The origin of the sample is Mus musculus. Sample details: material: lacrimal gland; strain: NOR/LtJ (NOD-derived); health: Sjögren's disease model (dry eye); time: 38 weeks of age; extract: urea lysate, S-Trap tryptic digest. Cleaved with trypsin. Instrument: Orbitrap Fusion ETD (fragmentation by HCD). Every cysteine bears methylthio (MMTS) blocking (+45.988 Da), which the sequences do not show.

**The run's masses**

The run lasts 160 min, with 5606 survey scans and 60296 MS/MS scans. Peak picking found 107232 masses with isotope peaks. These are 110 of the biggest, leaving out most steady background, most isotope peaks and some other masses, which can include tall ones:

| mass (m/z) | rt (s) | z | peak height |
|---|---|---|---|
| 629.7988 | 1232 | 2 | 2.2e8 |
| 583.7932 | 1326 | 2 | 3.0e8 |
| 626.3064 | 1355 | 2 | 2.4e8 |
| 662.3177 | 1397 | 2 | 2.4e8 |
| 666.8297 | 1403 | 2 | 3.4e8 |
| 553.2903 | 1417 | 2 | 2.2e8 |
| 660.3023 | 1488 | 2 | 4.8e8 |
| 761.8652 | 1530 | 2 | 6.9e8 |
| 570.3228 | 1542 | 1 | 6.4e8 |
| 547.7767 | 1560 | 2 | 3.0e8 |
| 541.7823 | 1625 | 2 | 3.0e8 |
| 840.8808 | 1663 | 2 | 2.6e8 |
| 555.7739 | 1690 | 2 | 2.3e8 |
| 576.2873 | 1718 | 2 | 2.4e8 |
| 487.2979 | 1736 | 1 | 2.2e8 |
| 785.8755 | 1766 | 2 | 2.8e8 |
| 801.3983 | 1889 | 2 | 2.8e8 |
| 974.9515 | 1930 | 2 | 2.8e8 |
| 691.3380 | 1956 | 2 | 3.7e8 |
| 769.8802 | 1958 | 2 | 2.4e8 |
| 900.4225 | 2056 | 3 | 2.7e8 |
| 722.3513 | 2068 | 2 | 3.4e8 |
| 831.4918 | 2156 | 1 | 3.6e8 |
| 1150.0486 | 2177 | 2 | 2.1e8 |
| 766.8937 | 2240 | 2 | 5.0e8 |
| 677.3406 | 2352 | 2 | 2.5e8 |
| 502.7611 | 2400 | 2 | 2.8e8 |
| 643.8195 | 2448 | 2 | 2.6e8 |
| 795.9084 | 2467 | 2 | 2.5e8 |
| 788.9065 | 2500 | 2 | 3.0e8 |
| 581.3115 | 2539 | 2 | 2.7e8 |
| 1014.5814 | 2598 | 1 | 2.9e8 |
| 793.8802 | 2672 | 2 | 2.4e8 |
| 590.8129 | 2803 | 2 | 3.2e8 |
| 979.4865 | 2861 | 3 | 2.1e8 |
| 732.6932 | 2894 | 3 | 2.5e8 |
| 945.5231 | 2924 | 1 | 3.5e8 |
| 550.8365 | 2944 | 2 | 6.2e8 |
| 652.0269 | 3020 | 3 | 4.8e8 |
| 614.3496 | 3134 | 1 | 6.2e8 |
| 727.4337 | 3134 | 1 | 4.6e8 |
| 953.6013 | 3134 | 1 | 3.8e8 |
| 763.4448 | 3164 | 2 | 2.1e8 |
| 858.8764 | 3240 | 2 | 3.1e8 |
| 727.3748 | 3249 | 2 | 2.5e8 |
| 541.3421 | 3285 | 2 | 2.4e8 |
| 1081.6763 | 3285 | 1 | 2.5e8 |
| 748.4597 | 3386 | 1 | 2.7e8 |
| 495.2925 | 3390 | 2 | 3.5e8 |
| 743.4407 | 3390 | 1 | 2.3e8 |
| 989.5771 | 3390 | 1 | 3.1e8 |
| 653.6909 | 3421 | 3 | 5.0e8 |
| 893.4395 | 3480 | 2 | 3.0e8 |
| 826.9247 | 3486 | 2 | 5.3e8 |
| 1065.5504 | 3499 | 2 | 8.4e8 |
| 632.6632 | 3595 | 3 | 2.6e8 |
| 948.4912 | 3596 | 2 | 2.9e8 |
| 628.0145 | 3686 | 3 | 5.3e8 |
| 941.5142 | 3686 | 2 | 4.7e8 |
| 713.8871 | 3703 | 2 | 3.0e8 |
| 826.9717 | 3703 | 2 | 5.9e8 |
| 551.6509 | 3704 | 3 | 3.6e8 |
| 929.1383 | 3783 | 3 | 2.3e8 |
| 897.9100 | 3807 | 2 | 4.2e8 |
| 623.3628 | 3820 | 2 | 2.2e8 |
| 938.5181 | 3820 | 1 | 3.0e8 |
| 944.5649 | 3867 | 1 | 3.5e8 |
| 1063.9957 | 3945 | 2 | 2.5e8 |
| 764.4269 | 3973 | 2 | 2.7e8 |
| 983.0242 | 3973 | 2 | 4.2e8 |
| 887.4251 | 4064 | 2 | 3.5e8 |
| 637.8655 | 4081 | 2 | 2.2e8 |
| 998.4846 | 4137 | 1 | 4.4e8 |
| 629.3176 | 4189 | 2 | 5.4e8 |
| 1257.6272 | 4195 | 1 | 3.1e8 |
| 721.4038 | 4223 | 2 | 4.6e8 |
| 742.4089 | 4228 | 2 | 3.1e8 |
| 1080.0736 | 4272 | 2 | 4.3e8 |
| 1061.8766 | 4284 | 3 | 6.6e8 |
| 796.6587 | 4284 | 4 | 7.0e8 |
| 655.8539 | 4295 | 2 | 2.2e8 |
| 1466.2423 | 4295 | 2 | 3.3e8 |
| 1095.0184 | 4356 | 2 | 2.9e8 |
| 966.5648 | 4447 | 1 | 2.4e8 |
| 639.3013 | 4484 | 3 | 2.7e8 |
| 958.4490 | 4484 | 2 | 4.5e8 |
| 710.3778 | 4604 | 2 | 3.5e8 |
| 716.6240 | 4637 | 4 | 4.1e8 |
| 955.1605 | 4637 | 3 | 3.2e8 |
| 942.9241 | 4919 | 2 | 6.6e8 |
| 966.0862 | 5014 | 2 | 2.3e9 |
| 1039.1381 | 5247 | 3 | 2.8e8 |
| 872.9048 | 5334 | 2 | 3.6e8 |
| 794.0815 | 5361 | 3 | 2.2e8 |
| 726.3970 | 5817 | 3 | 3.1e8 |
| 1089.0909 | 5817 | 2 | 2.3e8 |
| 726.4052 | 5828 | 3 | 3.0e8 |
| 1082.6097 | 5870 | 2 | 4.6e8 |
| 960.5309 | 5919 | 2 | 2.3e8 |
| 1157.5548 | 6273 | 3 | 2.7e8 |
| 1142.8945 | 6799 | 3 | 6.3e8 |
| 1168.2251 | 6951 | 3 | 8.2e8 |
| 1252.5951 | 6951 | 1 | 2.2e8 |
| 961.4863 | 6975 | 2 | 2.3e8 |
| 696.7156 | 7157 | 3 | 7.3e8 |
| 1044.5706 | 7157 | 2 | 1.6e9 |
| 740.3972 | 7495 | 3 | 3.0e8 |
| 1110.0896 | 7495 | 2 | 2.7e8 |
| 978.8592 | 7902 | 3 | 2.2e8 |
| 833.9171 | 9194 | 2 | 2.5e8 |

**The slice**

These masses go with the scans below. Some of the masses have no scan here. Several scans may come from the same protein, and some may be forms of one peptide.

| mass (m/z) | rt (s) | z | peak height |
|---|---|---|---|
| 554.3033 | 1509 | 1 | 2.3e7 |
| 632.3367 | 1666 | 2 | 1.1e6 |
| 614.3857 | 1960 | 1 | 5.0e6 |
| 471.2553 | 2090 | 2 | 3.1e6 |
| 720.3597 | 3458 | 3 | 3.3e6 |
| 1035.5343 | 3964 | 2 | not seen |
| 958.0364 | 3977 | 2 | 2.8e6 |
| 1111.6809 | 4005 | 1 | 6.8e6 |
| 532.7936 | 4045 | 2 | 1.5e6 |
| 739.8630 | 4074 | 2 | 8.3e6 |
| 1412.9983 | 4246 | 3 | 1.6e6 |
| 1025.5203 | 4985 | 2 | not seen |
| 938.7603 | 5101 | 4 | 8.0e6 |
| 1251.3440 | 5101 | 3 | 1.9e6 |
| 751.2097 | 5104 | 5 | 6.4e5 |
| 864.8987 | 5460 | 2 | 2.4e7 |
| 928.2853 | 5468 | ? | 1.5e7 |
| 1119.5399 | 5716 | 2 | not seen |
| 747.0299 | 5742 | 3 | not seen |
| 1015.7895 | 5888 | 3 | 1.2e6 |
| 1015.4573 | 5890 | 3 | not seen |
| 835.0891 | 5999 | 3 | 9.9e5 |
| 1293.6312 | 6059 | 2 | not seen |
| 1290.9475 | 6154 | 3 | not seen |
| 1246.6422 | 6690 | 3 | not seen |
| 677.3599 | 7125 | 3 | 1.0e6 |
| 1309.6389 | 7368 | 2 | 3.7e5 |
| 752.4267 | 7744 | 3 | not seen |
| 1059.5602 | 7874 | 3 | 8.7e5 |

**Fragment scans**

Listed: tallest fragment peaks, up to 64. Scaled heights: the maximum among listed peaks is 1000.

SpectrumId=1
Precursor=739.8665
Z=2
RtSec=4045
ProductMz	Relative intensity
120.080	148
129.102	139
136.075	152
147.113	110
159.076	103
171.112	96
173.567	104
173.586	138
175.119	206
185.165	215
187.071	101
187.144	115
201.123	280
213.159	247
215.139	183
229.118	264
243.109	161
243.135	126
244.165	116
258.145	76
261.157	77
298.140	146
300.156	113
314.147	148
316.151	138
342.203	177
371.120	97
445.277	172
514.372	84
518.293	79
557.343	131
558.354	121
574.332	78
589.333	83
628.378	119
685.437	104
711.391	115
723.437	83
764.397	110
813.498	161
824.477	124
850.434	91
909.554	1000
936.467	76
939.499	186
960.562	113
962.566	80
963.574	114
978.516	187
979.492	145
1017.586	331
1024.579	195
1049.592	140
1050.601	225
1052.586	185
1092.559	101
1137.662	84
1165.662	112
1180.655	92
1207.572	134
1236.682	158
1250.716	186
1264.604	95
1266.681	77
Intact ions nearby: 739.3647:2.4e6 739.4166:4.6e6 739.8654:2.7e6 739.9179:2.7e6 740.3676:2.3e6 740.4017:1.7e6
Shortlist:
1) ITGCDSAVDLTLPK, probability 80%
Peaks accounted for:
215.139,b2
129.102,y1-H2O
1207.572,y11
244.165,y2
187.144,a2
147.113,y1
Apparently also in the isolation window: VLELDPALAPVVSR, charge 2, m/z 739.93; its peaks: y1 175.119, b2 213.159, b3 342.203, y5 557.343, y6 628.378, y9 909.554, y10 1024.579, y11 1137.662

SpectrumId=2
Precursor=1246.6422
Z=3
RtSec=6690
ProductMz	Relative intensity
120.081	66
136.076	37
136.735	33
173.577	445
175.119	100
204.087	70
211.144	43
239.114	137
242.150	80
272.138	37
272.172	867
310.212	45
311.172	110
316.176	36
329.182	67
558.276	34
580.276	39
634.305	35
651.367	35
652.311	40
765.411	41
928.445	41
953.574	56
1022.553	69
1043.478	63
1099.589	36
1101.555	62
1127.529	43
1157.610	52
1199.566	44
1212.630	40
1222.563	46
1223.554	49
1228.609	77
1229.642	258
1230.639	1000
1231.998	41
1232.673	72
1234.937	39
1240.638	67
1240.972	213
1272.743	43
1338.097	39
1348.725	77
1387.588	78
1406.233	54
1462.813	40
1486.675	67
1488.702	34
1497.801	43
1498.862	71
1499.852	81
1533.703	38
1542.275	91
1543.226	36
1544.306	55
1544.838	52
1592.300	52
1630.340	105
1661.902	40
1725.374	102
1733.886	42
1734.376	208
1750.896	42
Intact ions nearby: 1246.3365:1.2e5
Shortlist:
1) HTIQGDYIDTMEEIADLVGVRPNILPLVFTDPR, probability 60%
Peaks accounted for:
272.172,y2
1240.972,prec-NH3+++
239.114,b2
1725.374,b31-NH3++
175.119,y1
1387.588,b12-NH3
1240.638,prec-H2O+++
120.081,immonium F
1043.478,b9
953.574,y17++
310.212,int(PLV)
1733.886,b31++
928.445,b8
652.311,b6
136.076,immonium Y

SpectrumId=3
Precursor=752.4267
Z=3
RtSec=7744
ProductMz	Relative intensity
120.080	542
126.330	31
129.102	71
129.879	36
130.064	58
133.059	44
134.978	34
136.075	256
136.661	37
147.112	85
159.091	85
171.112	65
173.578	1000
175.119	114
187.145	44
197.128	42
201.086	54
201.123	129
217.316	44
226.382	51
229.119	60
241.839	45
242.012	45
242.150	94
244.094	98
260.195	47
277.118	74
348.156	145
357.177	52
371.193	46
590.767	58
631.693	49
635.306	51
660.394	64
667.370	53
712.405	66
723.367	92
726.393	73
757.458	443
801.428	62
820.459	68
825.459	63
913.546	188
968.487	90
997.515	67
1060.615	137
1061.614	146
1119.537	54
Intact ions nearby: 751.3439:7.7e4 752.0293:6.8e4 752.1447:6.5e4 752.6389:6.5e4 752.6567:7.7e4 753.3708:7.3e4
Shortlist:
1) DQLLELIGDVVFGVPSVIVSR, probability 90%
Peaks accounted for:
120.080,immonium F
757.458,y7
913.546,y9
1061.614,y20-H2O++
1060.615,y10
175.119,y1
244.094,b2
997.515,b9
357.177,b3
371.193,int(GDVV)

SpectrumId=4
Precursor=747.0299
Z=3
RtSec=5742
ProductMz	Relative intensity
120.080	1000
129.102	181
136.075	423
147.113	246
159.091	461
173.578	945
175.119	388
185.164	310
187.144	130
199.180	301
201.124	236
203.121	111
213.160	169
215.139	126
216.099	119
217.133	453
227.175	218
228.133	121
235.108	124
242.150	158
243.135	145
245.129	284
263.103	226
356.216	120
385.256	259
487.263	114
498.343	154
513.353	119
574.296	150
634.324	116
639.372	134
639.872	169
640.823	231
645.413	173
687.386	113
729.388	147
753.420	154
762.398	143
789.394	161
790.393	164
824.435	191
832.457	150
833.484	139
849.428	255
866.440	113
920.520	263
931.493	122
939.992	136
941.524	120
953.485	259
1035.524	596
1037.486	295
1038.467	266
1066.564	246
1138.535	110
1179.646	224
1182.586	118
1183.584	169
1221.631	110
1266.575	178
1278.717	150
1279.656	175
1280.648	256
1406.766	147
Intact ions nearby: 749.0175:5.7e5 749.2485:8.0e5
Shortlist:
1) QPPPCYLTAWDSSTFLPLR at M+1, probability 90%
Peaks accounted for:
120.080,immonium F
159.091,immonium W
136.075,immonium Y
175.119,y1
920.520,y8
385.256,y3
645.413,y5
498.343,y4
833.484,y7
1221.631,y10

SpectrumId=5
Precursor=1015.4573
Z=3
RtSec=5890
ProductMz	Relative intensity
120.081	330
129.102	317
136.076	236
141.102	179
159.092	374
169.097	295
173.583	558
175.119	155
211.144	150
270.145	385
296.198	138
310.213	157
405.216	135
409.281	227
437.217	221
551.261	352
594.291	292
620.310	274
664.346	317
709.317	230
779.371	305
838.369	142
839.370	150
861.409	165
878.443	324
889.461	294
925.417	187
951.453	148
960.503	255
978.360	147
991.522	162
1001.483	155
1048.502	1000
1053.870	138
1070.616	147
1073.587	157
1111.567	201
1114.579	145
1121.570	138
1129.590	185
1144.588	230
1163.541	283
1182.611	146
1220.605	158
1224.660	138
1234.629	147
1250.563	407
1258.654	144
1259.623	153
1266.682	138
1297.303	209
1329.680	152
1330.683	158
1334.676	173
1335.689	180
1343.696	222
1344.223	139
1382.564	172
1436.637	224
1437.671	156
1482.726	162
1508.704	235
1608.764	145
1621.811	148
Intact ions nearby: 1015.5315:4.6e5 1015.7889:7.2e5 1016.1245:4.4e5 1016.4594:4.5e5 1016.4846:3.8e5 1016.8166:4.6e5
Shortlist:
1) FKEPPAYGPMCDILWSDPLEDFGNEK, probability 90%
Peaks accounted for:
1048.502,y9
1250.563,y11
159.092,immonium W
551.261,b10-NH3++
120.081,immonium F
129.102,y1-H2O
594.291,y5
1163.541,y10
136.076,immonium Y
709.317,y6
1436.637,y12
437.217,b8-NH3++
1382.564,b12
839.370,y7 M+1
951.453,y8
1608.764,b14
838.369,y7
405.216,b3

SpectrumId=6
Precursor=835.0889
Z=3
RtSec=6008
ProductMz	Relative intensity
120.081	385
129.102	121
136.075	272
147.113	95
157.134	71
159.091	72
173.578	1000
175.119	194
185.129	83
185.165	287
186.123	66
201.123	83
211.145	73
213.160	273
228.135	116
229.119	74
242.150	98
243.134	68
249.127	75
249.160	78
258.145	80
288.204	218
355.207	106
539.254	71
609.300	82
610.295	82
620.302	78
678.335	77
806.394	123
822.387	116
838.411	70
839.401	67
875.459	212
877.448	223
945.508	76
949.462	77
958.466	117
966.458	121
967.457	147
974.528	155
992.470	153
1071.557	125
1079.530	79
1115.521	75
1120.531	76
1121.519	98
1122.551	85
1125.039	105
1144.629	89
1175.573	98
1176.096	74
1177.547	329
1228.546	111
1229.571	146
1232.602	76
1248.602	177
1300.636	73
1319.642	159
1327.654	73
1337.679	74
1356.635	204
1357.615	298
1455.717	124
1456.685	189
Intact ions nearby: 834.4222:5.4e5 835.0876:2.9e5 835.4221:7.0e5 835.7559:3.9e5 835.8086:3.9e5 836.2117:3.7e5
Shortlist:
1) ATMNLALAGDILAAGQDAQCQLLR, probability 99%
Peaks accounted for:
1177.547,y10
877.448,y7
288.204,y2
175.119,y1
1248.602,y11
1319.642,y12
992.470,y8
1071.557,b11
806.394,y6
958.466,b10
822.387,y15-NH3++
242.150,int(LAG)
678.335,y5
1120.531,y9

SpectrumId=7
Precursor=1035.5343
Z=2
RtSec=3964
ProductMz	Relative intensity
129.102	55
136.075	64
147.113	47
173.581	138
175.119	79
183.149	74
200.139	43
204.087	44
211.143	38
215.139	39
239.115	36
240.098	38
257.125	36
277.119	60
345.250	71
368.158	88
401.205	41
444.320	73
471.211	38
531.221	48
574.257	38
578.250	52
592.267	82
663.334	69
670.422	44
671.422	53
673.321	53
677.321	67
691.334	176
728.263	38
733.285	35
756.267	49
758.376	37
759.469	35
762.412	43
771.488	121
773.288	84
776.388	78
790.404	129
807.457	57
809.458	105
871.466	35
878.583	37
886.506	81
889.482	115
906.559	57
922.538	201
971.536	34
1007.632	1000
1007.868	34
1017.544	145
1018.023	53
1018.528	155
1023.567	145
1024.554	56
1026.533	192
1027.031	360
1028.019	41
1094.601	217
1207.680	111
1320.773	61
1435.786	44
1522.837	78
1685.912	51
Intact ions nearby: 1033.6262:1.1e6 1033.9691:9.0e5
Shortlist:
1) QQQYSDLLAHDQLLLER, probability 99%
Peaks accounted for:
1027.031,prec-NH3++
1094.601,y9
1026.533,prec-H2O++
1023.567,y8
771.488,y6
1207.680,y10
368.158,b3-NH3
886.506,y7
175.119,y1
1522.837,y13
136.075,immonium Y
1320.773,y11
1685.912,y14
531.221,b4-NH3
1435.786,y12
240.098,b2-NH3
239.115,b2-H2O
257.125,b2
733.285,b6-NH3

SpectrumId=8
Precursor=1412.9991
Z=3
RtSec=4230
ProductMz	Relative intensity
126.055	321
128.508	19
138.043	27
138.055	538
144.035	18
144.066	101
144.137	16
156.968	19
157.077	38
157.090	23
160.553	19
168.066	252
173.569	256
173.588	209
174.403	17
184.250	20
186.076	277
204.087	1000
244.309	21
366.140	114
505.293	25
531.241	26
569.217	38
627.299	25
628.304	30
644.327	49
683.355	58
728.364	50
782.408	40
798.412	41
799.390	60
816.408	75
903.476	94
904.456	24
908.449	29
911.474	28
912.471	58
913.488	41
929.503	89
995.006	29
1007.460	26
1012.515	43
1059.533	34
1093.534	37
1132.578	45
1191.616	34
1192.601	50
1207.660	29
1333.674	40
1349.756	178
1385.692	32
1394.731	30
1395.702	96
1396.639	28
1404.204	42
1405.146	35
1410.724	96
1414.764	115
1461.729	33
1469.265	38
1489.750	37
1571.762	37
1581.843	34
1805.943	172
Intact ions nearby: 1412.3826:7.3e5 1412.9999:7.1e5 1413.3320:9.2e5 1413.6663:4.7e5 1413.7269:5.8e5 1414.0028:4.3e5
Shortlist: no peptide assigned

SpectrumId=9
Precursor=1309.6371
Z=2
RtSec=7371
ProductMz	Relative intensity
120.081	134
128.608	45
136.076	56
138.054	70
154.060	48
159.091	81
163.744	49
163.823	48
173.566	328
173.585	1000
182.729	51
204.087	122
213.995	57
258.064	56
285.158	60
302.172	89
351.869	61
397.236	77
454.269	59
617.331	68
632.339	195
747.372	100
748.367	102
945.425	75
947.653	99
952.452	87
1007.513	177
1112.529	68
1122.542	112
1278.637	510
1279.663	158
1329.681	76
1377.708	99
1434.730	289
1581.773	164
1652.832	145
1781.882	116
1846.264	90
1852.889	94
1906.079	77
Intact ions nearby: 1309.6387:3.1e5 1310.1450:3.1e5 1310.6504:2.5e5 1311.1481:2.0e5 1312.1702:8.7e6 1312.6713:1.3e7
Shortlist:
1) SLTLGYMAEAFGVGVDFIDQELSR, probability 99%
Peaks accounted for:
1278.637,y11
1434.730,y13
632.339,y5
1007.513,y8
1581.773,y14
1652.832,y15
120.081,immonium F
1781.882,y16
1122.542,y9
748.367,b7-H2O
747.372,y6
1377.708,y12
1852.889,y17
302.172,b3
617.331,b6-H2O
454.269,b5-H2O
136.076,immonium Y

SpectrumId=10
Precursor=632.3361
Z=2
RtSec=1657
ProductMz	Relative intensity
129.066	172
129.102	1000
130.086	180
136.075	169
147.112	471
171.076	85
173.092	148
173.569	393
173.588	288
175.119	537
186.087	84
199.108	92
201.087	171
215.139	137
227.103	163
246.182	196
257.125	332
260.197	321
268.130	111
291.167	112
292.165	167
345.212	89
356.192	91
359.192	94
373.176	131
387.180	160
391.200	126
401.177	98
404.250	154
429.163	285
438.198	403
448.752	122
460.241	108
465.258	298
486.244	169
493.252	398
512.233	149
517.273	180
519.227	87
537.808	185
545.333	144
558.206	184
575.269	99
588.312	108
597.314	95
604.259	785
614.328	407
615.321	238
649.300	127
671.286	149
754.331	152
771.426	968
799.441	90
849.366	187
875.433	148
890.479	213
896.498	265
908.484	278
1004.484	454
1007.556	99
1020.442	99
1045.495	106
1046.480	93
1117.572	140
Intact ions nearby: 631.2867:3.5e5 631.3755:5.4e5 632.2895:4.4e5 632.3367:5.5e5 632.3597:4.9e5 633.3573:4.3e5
Shortlist:
1) GAQVHPEGVELK, probability 99%
Peaks accounted for:
129.102,y1-H2O
771.426,y7
147.112,y1
1004.484,b10
493.252,b5
257.125,b3
260.197,y2
465.258,a5
908.484,y8
890.479,y8-H2O
130.086,y1-NH3
129.066,b2
512.233,int(PEGVE)
875.433,b9
545.333,y5
1117.572,b11
1007.556,y9
356.192,b4

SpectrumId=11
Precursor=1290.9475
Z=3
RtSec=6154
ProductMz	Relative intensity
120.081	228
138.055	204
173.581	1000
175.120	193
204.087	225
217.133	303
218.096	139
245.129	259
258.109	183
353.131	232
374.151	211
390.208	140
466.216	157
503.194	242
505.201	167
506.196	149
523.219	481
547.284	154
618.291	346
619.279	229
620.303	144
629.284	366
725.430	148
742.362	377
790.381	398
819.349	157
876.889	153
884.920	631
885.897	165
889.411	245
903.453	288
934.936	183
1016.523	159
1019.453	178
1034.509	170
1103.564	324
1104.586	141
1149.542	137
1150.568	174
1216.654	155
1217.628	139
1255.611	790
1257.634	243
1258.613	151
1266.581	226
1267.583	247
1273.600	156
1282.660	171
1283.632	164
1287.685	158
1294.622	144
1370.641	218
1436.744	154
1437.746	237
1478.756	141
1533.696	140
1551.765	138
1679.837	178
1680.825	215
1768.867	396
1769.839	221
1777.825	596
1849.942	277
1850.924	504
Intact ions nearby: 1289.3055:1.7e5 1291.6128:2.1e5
Shortlist:
1) NMQEPIALHEMDTSNGVLLPFYDPDTSIIYLCGK, probability 90%
Peaks accounted for:
1255.611,y11
1777.825,y15
523.219,int(PFYD)
742.362,y6
629.284,y5
889.411,y15++
503.194,b4
353.131,y3
120.081,immonium F
1370.641,y12
374.151,b3
1034.509,b9
466.216,y4
1533.696,y13
218.096,a2

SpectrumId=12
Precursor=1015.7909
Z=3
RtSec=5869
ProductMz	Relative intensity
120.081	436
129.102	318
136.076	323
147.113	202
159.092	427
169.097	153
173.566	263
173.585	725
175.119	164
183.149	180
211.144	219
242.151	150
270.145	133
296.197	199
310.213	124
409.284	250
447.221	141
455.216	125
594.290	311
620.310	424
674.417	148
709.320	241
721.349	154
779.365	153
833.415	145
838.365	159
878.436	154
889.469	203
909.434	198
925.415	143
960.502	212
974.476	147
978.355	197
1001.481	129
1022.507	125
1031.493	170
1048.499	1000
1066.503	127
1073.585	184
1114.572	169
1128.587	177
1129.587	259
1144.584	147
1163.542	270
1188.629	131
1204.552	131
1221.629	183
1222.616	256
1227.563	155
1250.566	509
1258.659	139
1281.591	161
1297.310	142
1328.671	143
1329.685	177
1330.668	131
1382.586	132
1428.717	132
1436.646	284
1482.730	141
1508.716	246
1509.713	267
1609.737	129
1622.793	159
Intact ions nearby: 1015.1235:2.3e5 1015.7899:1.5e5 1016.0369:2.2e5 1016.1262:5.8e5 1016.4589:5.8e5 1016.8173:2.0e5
Shortlist:
1) FKEPPAYGPMCDILWSDPLEDFGNEK at M+1, probability 90%
Peaks accounted for:
1048.499,y9
1250.566,y11
120.081,immonium F
159.092,immonium W
136.076,immonium Y
129.102,y1-H2O
594.290,y5
1436.646,y12
1163.542,y10
709.320,y6
147.113,y1
1031.493,y9-NH3
838.365,y7
833.415,b7
447.221,y4
1382.586,b12
455.216,int(DPLE)

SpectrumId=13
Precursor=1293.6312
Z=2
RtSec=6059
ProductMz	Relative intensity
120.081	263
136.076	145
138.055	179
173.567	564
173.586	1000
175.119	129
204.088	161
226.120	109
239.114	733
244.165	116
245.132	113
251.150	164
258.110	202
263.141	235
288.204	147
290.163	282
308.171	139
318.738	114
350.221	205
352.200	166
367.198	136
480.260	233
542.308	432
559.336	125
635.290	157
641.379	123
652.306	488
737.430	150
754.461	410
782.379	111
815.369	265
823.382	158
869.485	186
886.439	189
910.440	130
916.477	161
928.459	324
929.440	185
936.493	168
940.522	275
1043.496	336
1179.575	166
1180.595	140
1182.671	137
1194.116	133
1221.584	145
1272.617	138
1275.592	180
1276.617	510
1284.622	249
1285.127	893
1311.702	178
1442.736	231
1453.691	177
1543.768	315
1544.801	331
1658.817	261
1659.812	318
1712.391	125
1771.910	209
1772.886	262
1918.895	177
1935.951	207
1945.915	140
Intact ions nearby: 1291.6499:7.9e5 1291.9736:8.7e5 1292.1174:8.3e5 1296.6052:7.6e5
Shortlist:
1) HTIQGDYIDTMEEIADLVGVRPN, probability 99%
Peaks accounted for:
1285.127,prec-NH3++
239.114,b2
652.306,b6
542.308,y5
754.461,y7
1043.496,b9
928.459,b8
1659.812,y15 M+1
1543.768,y14
940.522,y9
815.369,b7
1658.817,y15
1284.622,prec-H2O++
480.260,b4
1442.736,y13
1771.910,y16
886.439,y16++
869.485,y8
1275.592,b11
1311.702,y12
352.200,b3
635.290,b6-NH3
737.430,y7-NH3
136.076,immonium Y
1945.915,b17
1182.671,y11
910.440,b8-H2O
641.379,y6

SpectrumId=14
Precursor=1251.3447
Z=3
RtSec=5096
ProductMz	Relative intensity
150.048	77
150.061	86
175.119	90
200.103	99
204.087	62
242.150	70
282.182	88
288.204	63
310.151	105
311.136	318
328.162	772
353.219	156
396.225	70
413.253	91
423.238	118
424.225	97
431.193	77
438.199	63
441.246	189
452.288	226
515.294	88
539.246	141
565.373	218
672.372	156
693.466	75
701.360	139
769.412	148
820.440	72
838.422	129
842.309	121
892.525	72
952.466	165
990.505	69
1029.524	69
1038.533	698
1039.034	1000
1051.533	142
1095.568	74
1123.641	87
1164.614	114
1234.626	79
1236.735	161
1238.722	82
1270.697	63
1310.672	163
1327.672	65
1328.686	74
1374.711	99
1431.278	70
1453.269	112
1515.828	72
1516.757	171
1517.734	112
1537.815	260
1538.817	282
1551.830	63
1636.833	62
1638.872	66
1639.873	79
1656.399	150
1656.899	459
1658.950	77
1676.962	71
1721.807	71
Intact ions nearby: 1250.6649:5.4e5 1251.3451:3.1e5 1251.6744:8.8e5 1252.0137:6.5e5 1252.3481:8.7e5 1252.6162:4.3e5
Shortlist:
1) QAQIPLAAVIKPFADIPPNETPLYLVNHGESGPVR, probability 90%
Peaks accounted for:
1039.034,y19++ M+1
328.162,b3
1038.533,y19++
1656.899,y31++ M+1
311.136,b3-NH3
1538.817,y14 M+1
1537.815,y14
452.288,int(QIPL)
565.373,int(PLAAVI)
441.246,b4
952.466,y9
353.219,int(PLAA)
1656.399,y31++
769.412,y14++
1051.533,y10
539.246,int(PPNET)
701.360,y7
838.422,y8
423.238,b4-H2O
1164.614,y11
310.151,b3-H2O
200.103,b2
424.225,b4-NH3
413.253,a4
175.119,y1
515.294,y5
282.182,int(PLA)
1639.873,y15 M+1
431.193,int(PFAD)
1658.950,b16-H2O
1328.686,y12 M+1
892.525,b9
1676.962,b16
242.150,int(QI)
1029.524,y19-H2O++
1638.872,y15
1327.672,y12
438.199,int(PPNE)

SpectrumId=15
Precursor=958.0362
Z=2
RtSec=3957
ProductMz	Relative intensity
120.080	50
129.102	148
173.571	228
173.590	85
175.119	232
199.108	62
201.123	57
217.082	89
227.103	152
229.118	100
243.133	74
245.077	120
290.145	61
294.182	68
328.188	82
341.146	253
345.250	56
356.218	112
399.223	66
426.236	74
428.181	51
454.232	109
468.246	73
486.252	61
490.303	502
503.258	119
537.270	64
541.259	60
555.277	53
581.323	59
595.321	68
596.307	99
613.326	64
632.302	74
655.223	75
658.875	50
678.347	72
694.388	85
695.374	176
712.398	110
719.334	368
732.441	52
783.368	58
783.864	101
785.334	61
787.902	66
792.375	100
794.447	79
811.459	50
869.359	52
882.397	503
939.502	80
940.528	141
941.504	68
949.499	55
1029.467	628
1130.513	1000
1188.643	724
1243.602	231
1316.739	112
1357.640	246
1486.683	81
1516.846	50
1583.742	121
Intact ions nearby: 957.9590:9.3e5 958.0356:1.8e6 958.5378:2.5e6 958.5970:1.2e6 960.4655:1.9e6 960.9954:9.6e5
Shortlist:
1) DLVASLKPGTQVMVLSTR, probability 90%
Peaks accounted for:
1188.643,y11
175.119,y1
1316.739,y12
229.118,b2
328.188,b3
794.447,y15++
468.246,b5-H2O
399.223,b4
486.252,b5
581.323,b6-H2O
201.123,a2
1516.846,y14
811.459,b16-H2O++
658.875,y12++

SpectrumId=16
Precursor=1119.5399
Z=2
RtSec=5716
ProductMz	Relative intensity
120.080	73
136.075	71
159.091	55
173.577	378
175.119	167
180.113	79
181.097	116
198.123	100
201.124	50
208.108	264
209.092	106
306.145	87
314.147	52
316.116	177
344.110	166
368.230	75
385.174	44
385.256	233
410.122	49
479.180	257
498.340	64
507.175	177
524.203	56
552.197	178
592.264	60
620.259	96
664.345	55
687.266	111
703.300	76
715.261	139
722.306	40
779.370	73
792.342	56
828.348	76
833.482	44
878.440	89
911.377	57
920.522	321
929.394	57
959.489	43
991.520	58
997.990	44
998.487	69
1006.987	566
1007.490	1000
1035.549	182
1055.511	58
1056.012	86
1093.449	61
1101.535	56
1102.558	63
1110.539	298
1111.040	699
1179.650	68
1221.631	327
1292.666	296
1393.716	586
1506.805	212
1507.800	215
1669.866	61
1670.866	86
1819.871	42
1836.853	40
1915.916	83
Shortlist:
1) QPPPCYLTAWDSSTFLPLR, probability 99%
Peaks accounted for:
1007.490,y17++ M+1
1111.040,prec-NH3++
1393.716,y12
1006.987,y17++
1221.631,y10
920.522,y8
1110.539,prec-H2O++
1292.666,y11
208.108,b2-H2O
385.256,y3
1507.800,y13 M+1
1506.805,y13
1035.549,y9
552.197,b5-NH3
507.175,int(PPCY)
175.119,y1
344.110,int(PPC)
715.261,b6-NH3
209.092,b2-NH3
198.123,a2
620.259,int(PPCYL)
306.145,b3-NH3
1056.012,y18++ M+1
1670.866,y14 M+1
1915.916,y16
828.348,b7-NH3
368.230,y3-NH3
120.080,immonium F
136.075,immonium Y
998.487,y17-H2O++ M+1
498.340,y4
1669.866,y14
1055.511,y18++
929.394,b8-NH3
159.091,immonium W
410.122,int(PCY)
833.482,y7
997.990,y17-H2O++

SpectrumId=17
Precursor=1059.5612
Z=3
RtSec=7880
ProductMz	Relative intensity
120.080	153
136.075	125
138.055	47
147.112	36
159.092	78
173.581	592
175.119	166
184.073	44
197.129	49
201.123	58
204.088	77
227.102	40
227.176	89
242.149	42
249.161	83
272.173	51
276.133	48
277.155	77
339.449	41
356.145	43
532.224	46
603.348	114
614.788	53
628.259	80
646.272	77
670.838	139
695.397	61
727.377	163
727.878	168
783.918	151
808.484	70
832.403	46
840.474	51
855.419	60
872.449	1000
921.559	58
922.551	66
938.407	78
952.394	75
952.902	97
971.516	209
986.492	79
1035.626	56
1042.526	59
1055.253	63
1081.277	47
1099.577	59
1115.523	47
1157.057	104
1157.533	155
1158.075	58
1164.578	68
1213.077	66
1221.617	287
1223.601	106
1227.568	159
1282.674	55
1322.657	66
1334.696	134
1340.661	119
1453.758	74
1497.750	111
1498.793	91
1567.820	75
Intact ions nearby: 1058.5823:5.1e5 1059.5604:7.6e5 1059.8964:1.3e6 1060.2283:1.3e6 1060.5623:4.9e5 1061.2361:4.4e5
Shortlist:
1) TSDDLNPEELLILLIYIYSVPGDVTLDR, probability 90%
Peaks accounted for:
872.449,y8
1221.617,y11
971.516,y9
175.119,y1
1227.568,b11
1334.696,y12
136.075,immonium Y
1340.661,b12
603.348,y5
1497.750,y13
227.176,int(LL)
249.161,int(IY-CO)
628.259,b6-H2O
646.272,b6
277.155,int(IY)
1453.758,b13
1322.657,b12-H2O
695.397,int(PEELLI)
855.419,y8-NH3
201.123,int(VT)
197.129,int(VP)
532.224,b5
356.145,int(PEE)
227.102,int(PE)

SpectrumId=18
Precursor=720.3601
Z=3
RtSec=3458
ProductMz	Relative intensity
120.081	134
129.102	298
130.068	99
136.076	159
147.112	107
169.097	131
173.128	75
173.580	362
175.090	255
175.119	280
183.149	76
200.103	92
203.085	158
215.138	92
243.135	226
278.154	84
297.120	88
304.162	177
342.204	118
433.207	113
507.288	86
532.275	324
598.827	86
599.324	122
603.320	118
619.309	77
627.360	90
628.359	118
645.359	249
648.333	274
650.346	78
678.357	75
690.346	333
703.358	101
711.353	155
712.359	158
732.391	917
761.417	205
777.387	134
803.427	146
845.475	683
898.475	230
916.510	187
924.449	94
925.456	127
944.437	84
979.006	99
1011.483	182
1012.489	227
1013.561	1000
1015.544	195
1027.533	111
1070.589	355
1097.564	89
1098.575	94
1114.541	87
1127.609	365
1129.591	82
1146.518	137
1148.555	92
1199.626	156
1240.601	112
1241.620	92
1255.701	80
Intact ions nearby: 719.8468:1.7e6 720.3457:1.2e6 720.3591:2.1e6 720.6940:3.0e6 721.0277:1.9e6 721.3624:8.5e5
Shortlist:
1) MANSEEELKNPAISLVEER, probability 99%
Peaks accounted for:
1013.561,y9
732.391,y6
845.475,y7
1127.609,y10
532.275,y4
175.119,y1
175.090,a2
645.359,y5
243.135,int(EL)
916.510,y8
304.162,y2
203.085,b2
1146.518,b10
169.097,int(PA)
342.204,int(LVE)
628.359,y11++
433.207,y3
979.006,y17++
215.138,int(EL-CO)
507.288,y9++
1255.701,y11
Apparently also in the isolation window: QADLSFSSPVEMK, charge 2, m/z 719.85; its peaks: y1 147.112, b2 200.103, y2 278.154, y5 603.320, y7 777.387, y8 924.449, y9 1011.483

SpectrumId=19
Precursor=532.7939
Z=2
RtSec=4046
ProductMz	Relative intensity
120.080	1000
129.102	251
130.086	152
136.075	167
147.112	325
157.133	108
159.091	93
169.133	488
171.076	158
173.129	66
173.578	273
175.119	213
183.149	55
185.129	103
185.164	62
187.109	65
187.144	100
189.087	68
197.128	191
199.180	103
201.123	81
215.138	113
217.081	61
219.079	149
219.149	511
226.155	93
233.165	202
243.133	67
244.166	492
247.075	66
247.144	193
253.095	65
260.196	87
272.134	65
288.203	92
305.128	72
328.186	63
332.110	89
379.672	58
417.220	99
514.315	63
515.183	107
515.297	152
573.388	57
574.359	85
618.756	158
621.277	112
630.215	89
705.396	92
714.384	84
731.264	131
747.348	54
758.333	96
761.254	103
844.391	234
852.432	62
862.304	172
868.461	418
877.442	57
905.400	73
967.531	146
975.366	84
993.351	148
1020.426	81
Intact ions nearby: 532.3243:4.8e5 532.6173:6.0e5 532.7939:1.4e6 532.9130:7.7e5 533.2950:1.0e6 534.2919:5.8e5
Shortlist:
1) PVYMNSLLK, probability 99%
Peaks accounted for:
169.133,a2
868.461,y7
147.112,y1
129.102,y1-H2O
197.128,b2
136.075,immonium Y
130.086,y1-NH3
967.531,y8
705.396,y6
260.196,y2
574.359,y5

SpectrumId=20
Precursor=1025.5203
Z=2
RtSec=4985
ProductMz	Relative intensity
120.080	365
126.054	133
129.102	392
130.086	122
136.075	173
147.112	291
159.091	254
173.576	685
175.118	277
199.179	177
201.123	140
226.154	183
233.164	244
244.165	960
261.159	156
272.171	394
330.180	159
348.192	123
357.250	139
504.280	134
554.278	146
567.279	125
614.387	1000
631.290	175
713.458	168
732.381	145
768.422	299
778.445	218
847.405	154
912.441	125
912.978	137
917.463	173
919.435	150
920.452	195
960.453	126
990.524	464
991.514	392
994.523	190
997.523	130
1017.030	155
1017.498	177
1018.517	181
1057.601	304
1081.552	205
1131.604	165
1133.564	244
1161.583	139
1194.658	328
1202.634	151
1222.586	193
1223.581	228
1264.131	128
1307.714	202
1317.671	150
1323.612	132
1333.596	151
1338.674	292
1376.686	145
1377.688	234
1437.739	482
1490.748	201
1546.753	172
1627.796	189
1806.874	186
Shortlist:
1) KFLDGNELTLADCNLLPK, probability 99%
Peaks accounted for:
244.165,y2
990.524,a9
129.102,y1-H2O
120.080,immonium F
147.112,y1
1133.564,y10
1806.874,b16
226.154,y2-H2O
1018.517,b9
917.463,b8
1546.753,y14
1131.604,b10
847.405,b15++
1202.634,b11
919.435,y8
1317.671,b12
357.250,y3
504.280,b4
130.086,y1-NH3

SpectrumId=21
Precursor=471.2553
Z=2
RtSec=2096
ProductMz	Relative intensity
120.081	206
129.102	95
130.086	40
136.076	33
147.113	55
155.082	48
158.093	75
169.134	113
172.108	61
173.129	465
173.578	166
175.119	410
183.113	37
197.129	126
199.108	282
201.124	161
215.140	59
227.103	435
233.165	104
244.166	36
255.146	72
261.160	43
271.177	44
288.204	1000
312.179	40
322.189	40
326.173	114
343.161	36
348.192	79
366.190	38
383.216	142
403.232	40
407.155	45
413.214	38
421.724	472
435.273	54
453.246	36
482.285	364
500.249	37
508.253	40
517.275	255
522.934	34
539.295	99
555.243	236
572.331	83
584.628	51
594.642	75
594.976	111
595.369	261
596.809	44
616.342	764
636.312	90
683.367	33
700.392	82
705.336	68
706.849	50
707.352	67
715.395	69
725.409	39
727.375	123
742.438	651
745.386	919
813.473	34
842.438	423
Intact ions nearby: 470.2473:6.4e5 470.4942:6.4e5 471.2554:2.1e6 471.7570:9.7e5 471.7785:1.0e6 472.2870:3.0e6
Shortlist:
1) VPEVNDLR, probability 99%
Peaks accounted for:
288.204,y2
745.386,y6
616.342,y5
421.724,y7++
227.103,int(PE)
842.438,y7
175.119,y1
199.108,int(PE-CO)
517.275,y4
555.243,int(PEVND)
197.129,b2
727.375,y6-H2O
326.173,b3
169.134,a2
158.093,y1-NH3
271.177,y2-NH3
403.232,y3
413.214,y7-NH3++
500.249,y4-NH3
343.161,int(EVN)

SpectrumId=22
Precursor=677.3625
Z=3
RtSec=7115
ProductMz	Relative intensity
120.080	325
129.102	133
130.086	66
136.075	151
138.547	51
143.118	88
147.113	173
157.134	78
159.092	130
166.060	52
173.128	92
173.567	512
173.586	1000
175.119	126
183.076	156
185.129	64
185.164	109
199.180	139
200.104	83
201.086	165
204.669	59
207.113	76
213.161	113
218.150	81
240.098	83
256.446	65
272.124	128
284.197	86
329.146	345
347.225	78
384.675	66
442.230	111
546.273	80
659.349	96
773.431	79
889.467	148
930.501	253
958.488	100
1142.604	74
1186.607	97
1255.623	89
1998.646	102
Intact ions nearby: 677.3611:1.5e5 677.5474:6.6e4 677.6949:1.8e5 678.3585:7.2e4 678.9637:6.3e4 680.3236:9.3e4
Shortlist:
1) [+42.0106]-SAAGILAFAQQGWEQVLAK, probability 99%
Peaks accounted for:
329.146,b4
120.080,immonium F
930.501,y8
147.113,y1
201.086,b2
183.076,b2-H2O
129.102,y1-H2O
159.092,immonium W
272.124,b3
442.230,b5
1186.607,y10
284.197,int(GIL)
200.104,int(AAG)
218.150,y2
773.431,b8
130.086,y1-NH3

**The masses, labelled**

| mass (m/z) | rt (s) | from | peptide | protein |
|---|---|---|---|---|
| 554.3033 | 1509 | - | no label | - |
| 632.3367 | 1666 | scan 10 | GAQVHPEGVELK | Preb |
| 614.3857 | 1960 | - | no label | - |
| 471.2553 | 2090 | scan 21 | VPEVNDLR | Chst1 |
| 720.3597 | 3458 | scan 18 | MANSEEELKNPAISLVEER | Chst1 |
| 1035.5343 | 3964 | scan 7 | QQQYSDLLAHDQLLLER | Inpp5d |
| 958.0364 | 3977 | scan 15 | DLVASLKPGTQVMVLSTR | Scfd2 |
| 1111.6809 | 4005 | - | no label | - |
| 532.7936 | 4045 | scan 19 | PVYMNSLLK | Sec24d |
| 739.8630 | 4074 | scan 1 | ITGCDSAVDLTLPK (uncertain) | Scfd2, if the peptide is right |
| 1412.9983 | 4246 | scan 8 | no label | - |
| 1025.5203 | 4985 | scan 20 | KFLDGNELTLADCNLLPK | Clic1 |
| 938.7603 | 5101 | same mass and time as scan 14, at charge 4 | QAQIPLAAVIKPFADIPPNETPLYLVNHGESGPVR | Sec24d |
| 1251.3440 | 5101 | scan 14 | QAQIPLAAVIKPFADIPPNETPLYLVNHGESGPVR | Sec24d |
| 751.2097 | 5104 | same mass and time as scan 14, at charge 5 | QAQIPLAAVIKPFADIPPNETPLYLVNHGESGPVR | Sec24d |
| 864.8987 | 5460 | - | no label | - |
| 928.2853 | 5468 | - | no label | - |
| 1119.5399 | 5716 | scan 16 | QPPPCYLTAWDSSTFLPLR | Preb |
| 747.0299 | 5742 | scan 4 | QPPPCYLTAWDSSTFLPLR at M+1 | Preb |
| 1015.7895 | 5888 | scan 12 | FKEPPAYGPMCDILWSDPLEDFGNEK at M+1 | Ppp3ca |
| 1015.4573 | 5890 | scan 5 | FKEPPAYGPMCDILWSDPLEDFGNEK | Ppp3ca |
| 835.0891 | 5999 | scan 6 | ATMNLALAGDILAAGQDAQCQLLR | Preb |
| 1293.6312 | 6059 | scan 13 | HTIQGDYIDTMEEIADLVGVRPN | Fmo5 |
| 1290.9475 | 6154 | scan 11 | NMQEPIALHEMDTSNGVLLPFYDPDTSIIYLCGK | Coro1c |
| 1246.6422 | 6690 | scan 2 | HTIQGDYIDTMEEIADLVGVRPNILPLVFTDPR (uncertain) | Fmo5, if the peptide is right |
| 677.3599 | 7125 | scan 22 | [+42.0106]-SAAGILAFAQQGWEQVLAK | Scfd2 |
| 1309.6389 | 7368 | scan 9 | SLTLGYMAEAFGVGVDFIDQELSR | Psmd6 |
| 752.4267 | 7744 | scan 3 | DQLLELIGDVVFGVPSVIVSR | Ces1e |
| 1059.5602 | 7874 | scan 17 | TSDDLNPEELLILLIYIYSVPGDVTLDR | Scfd2 |

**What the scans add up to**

- Scans 4, 6, 10 and 16: 3 peptides of Guanine nucleotide-exchange factor SEC12 (Preb, Q9WUQ2). These scans cover residues 71-94, 129-140 and 276-294 of its 417 residues.
- Scans 14 and 19: 2 peptides of SEC24 homolog D, COPII coat complex component (Sec24d, Q6NXL1). These scans cover residues 328-362 and 843-851 of its 1032 residues.
- Scans 15, 17 and 22: 3 peptides of Sec1 family domain-containing protein 2 (Scfd2, Q8BTY8). These scans cover residues 2-20, 462-489 and 644-661 of its 684 residues. Scan 1 may belong here too.
- Scans 18 and 21: 2 peptides of Carbohydrate sulfotransferase 1 (Chst1, Q9EQC0). These scans cover residues 210-217 and 387-405 of its 411 residues.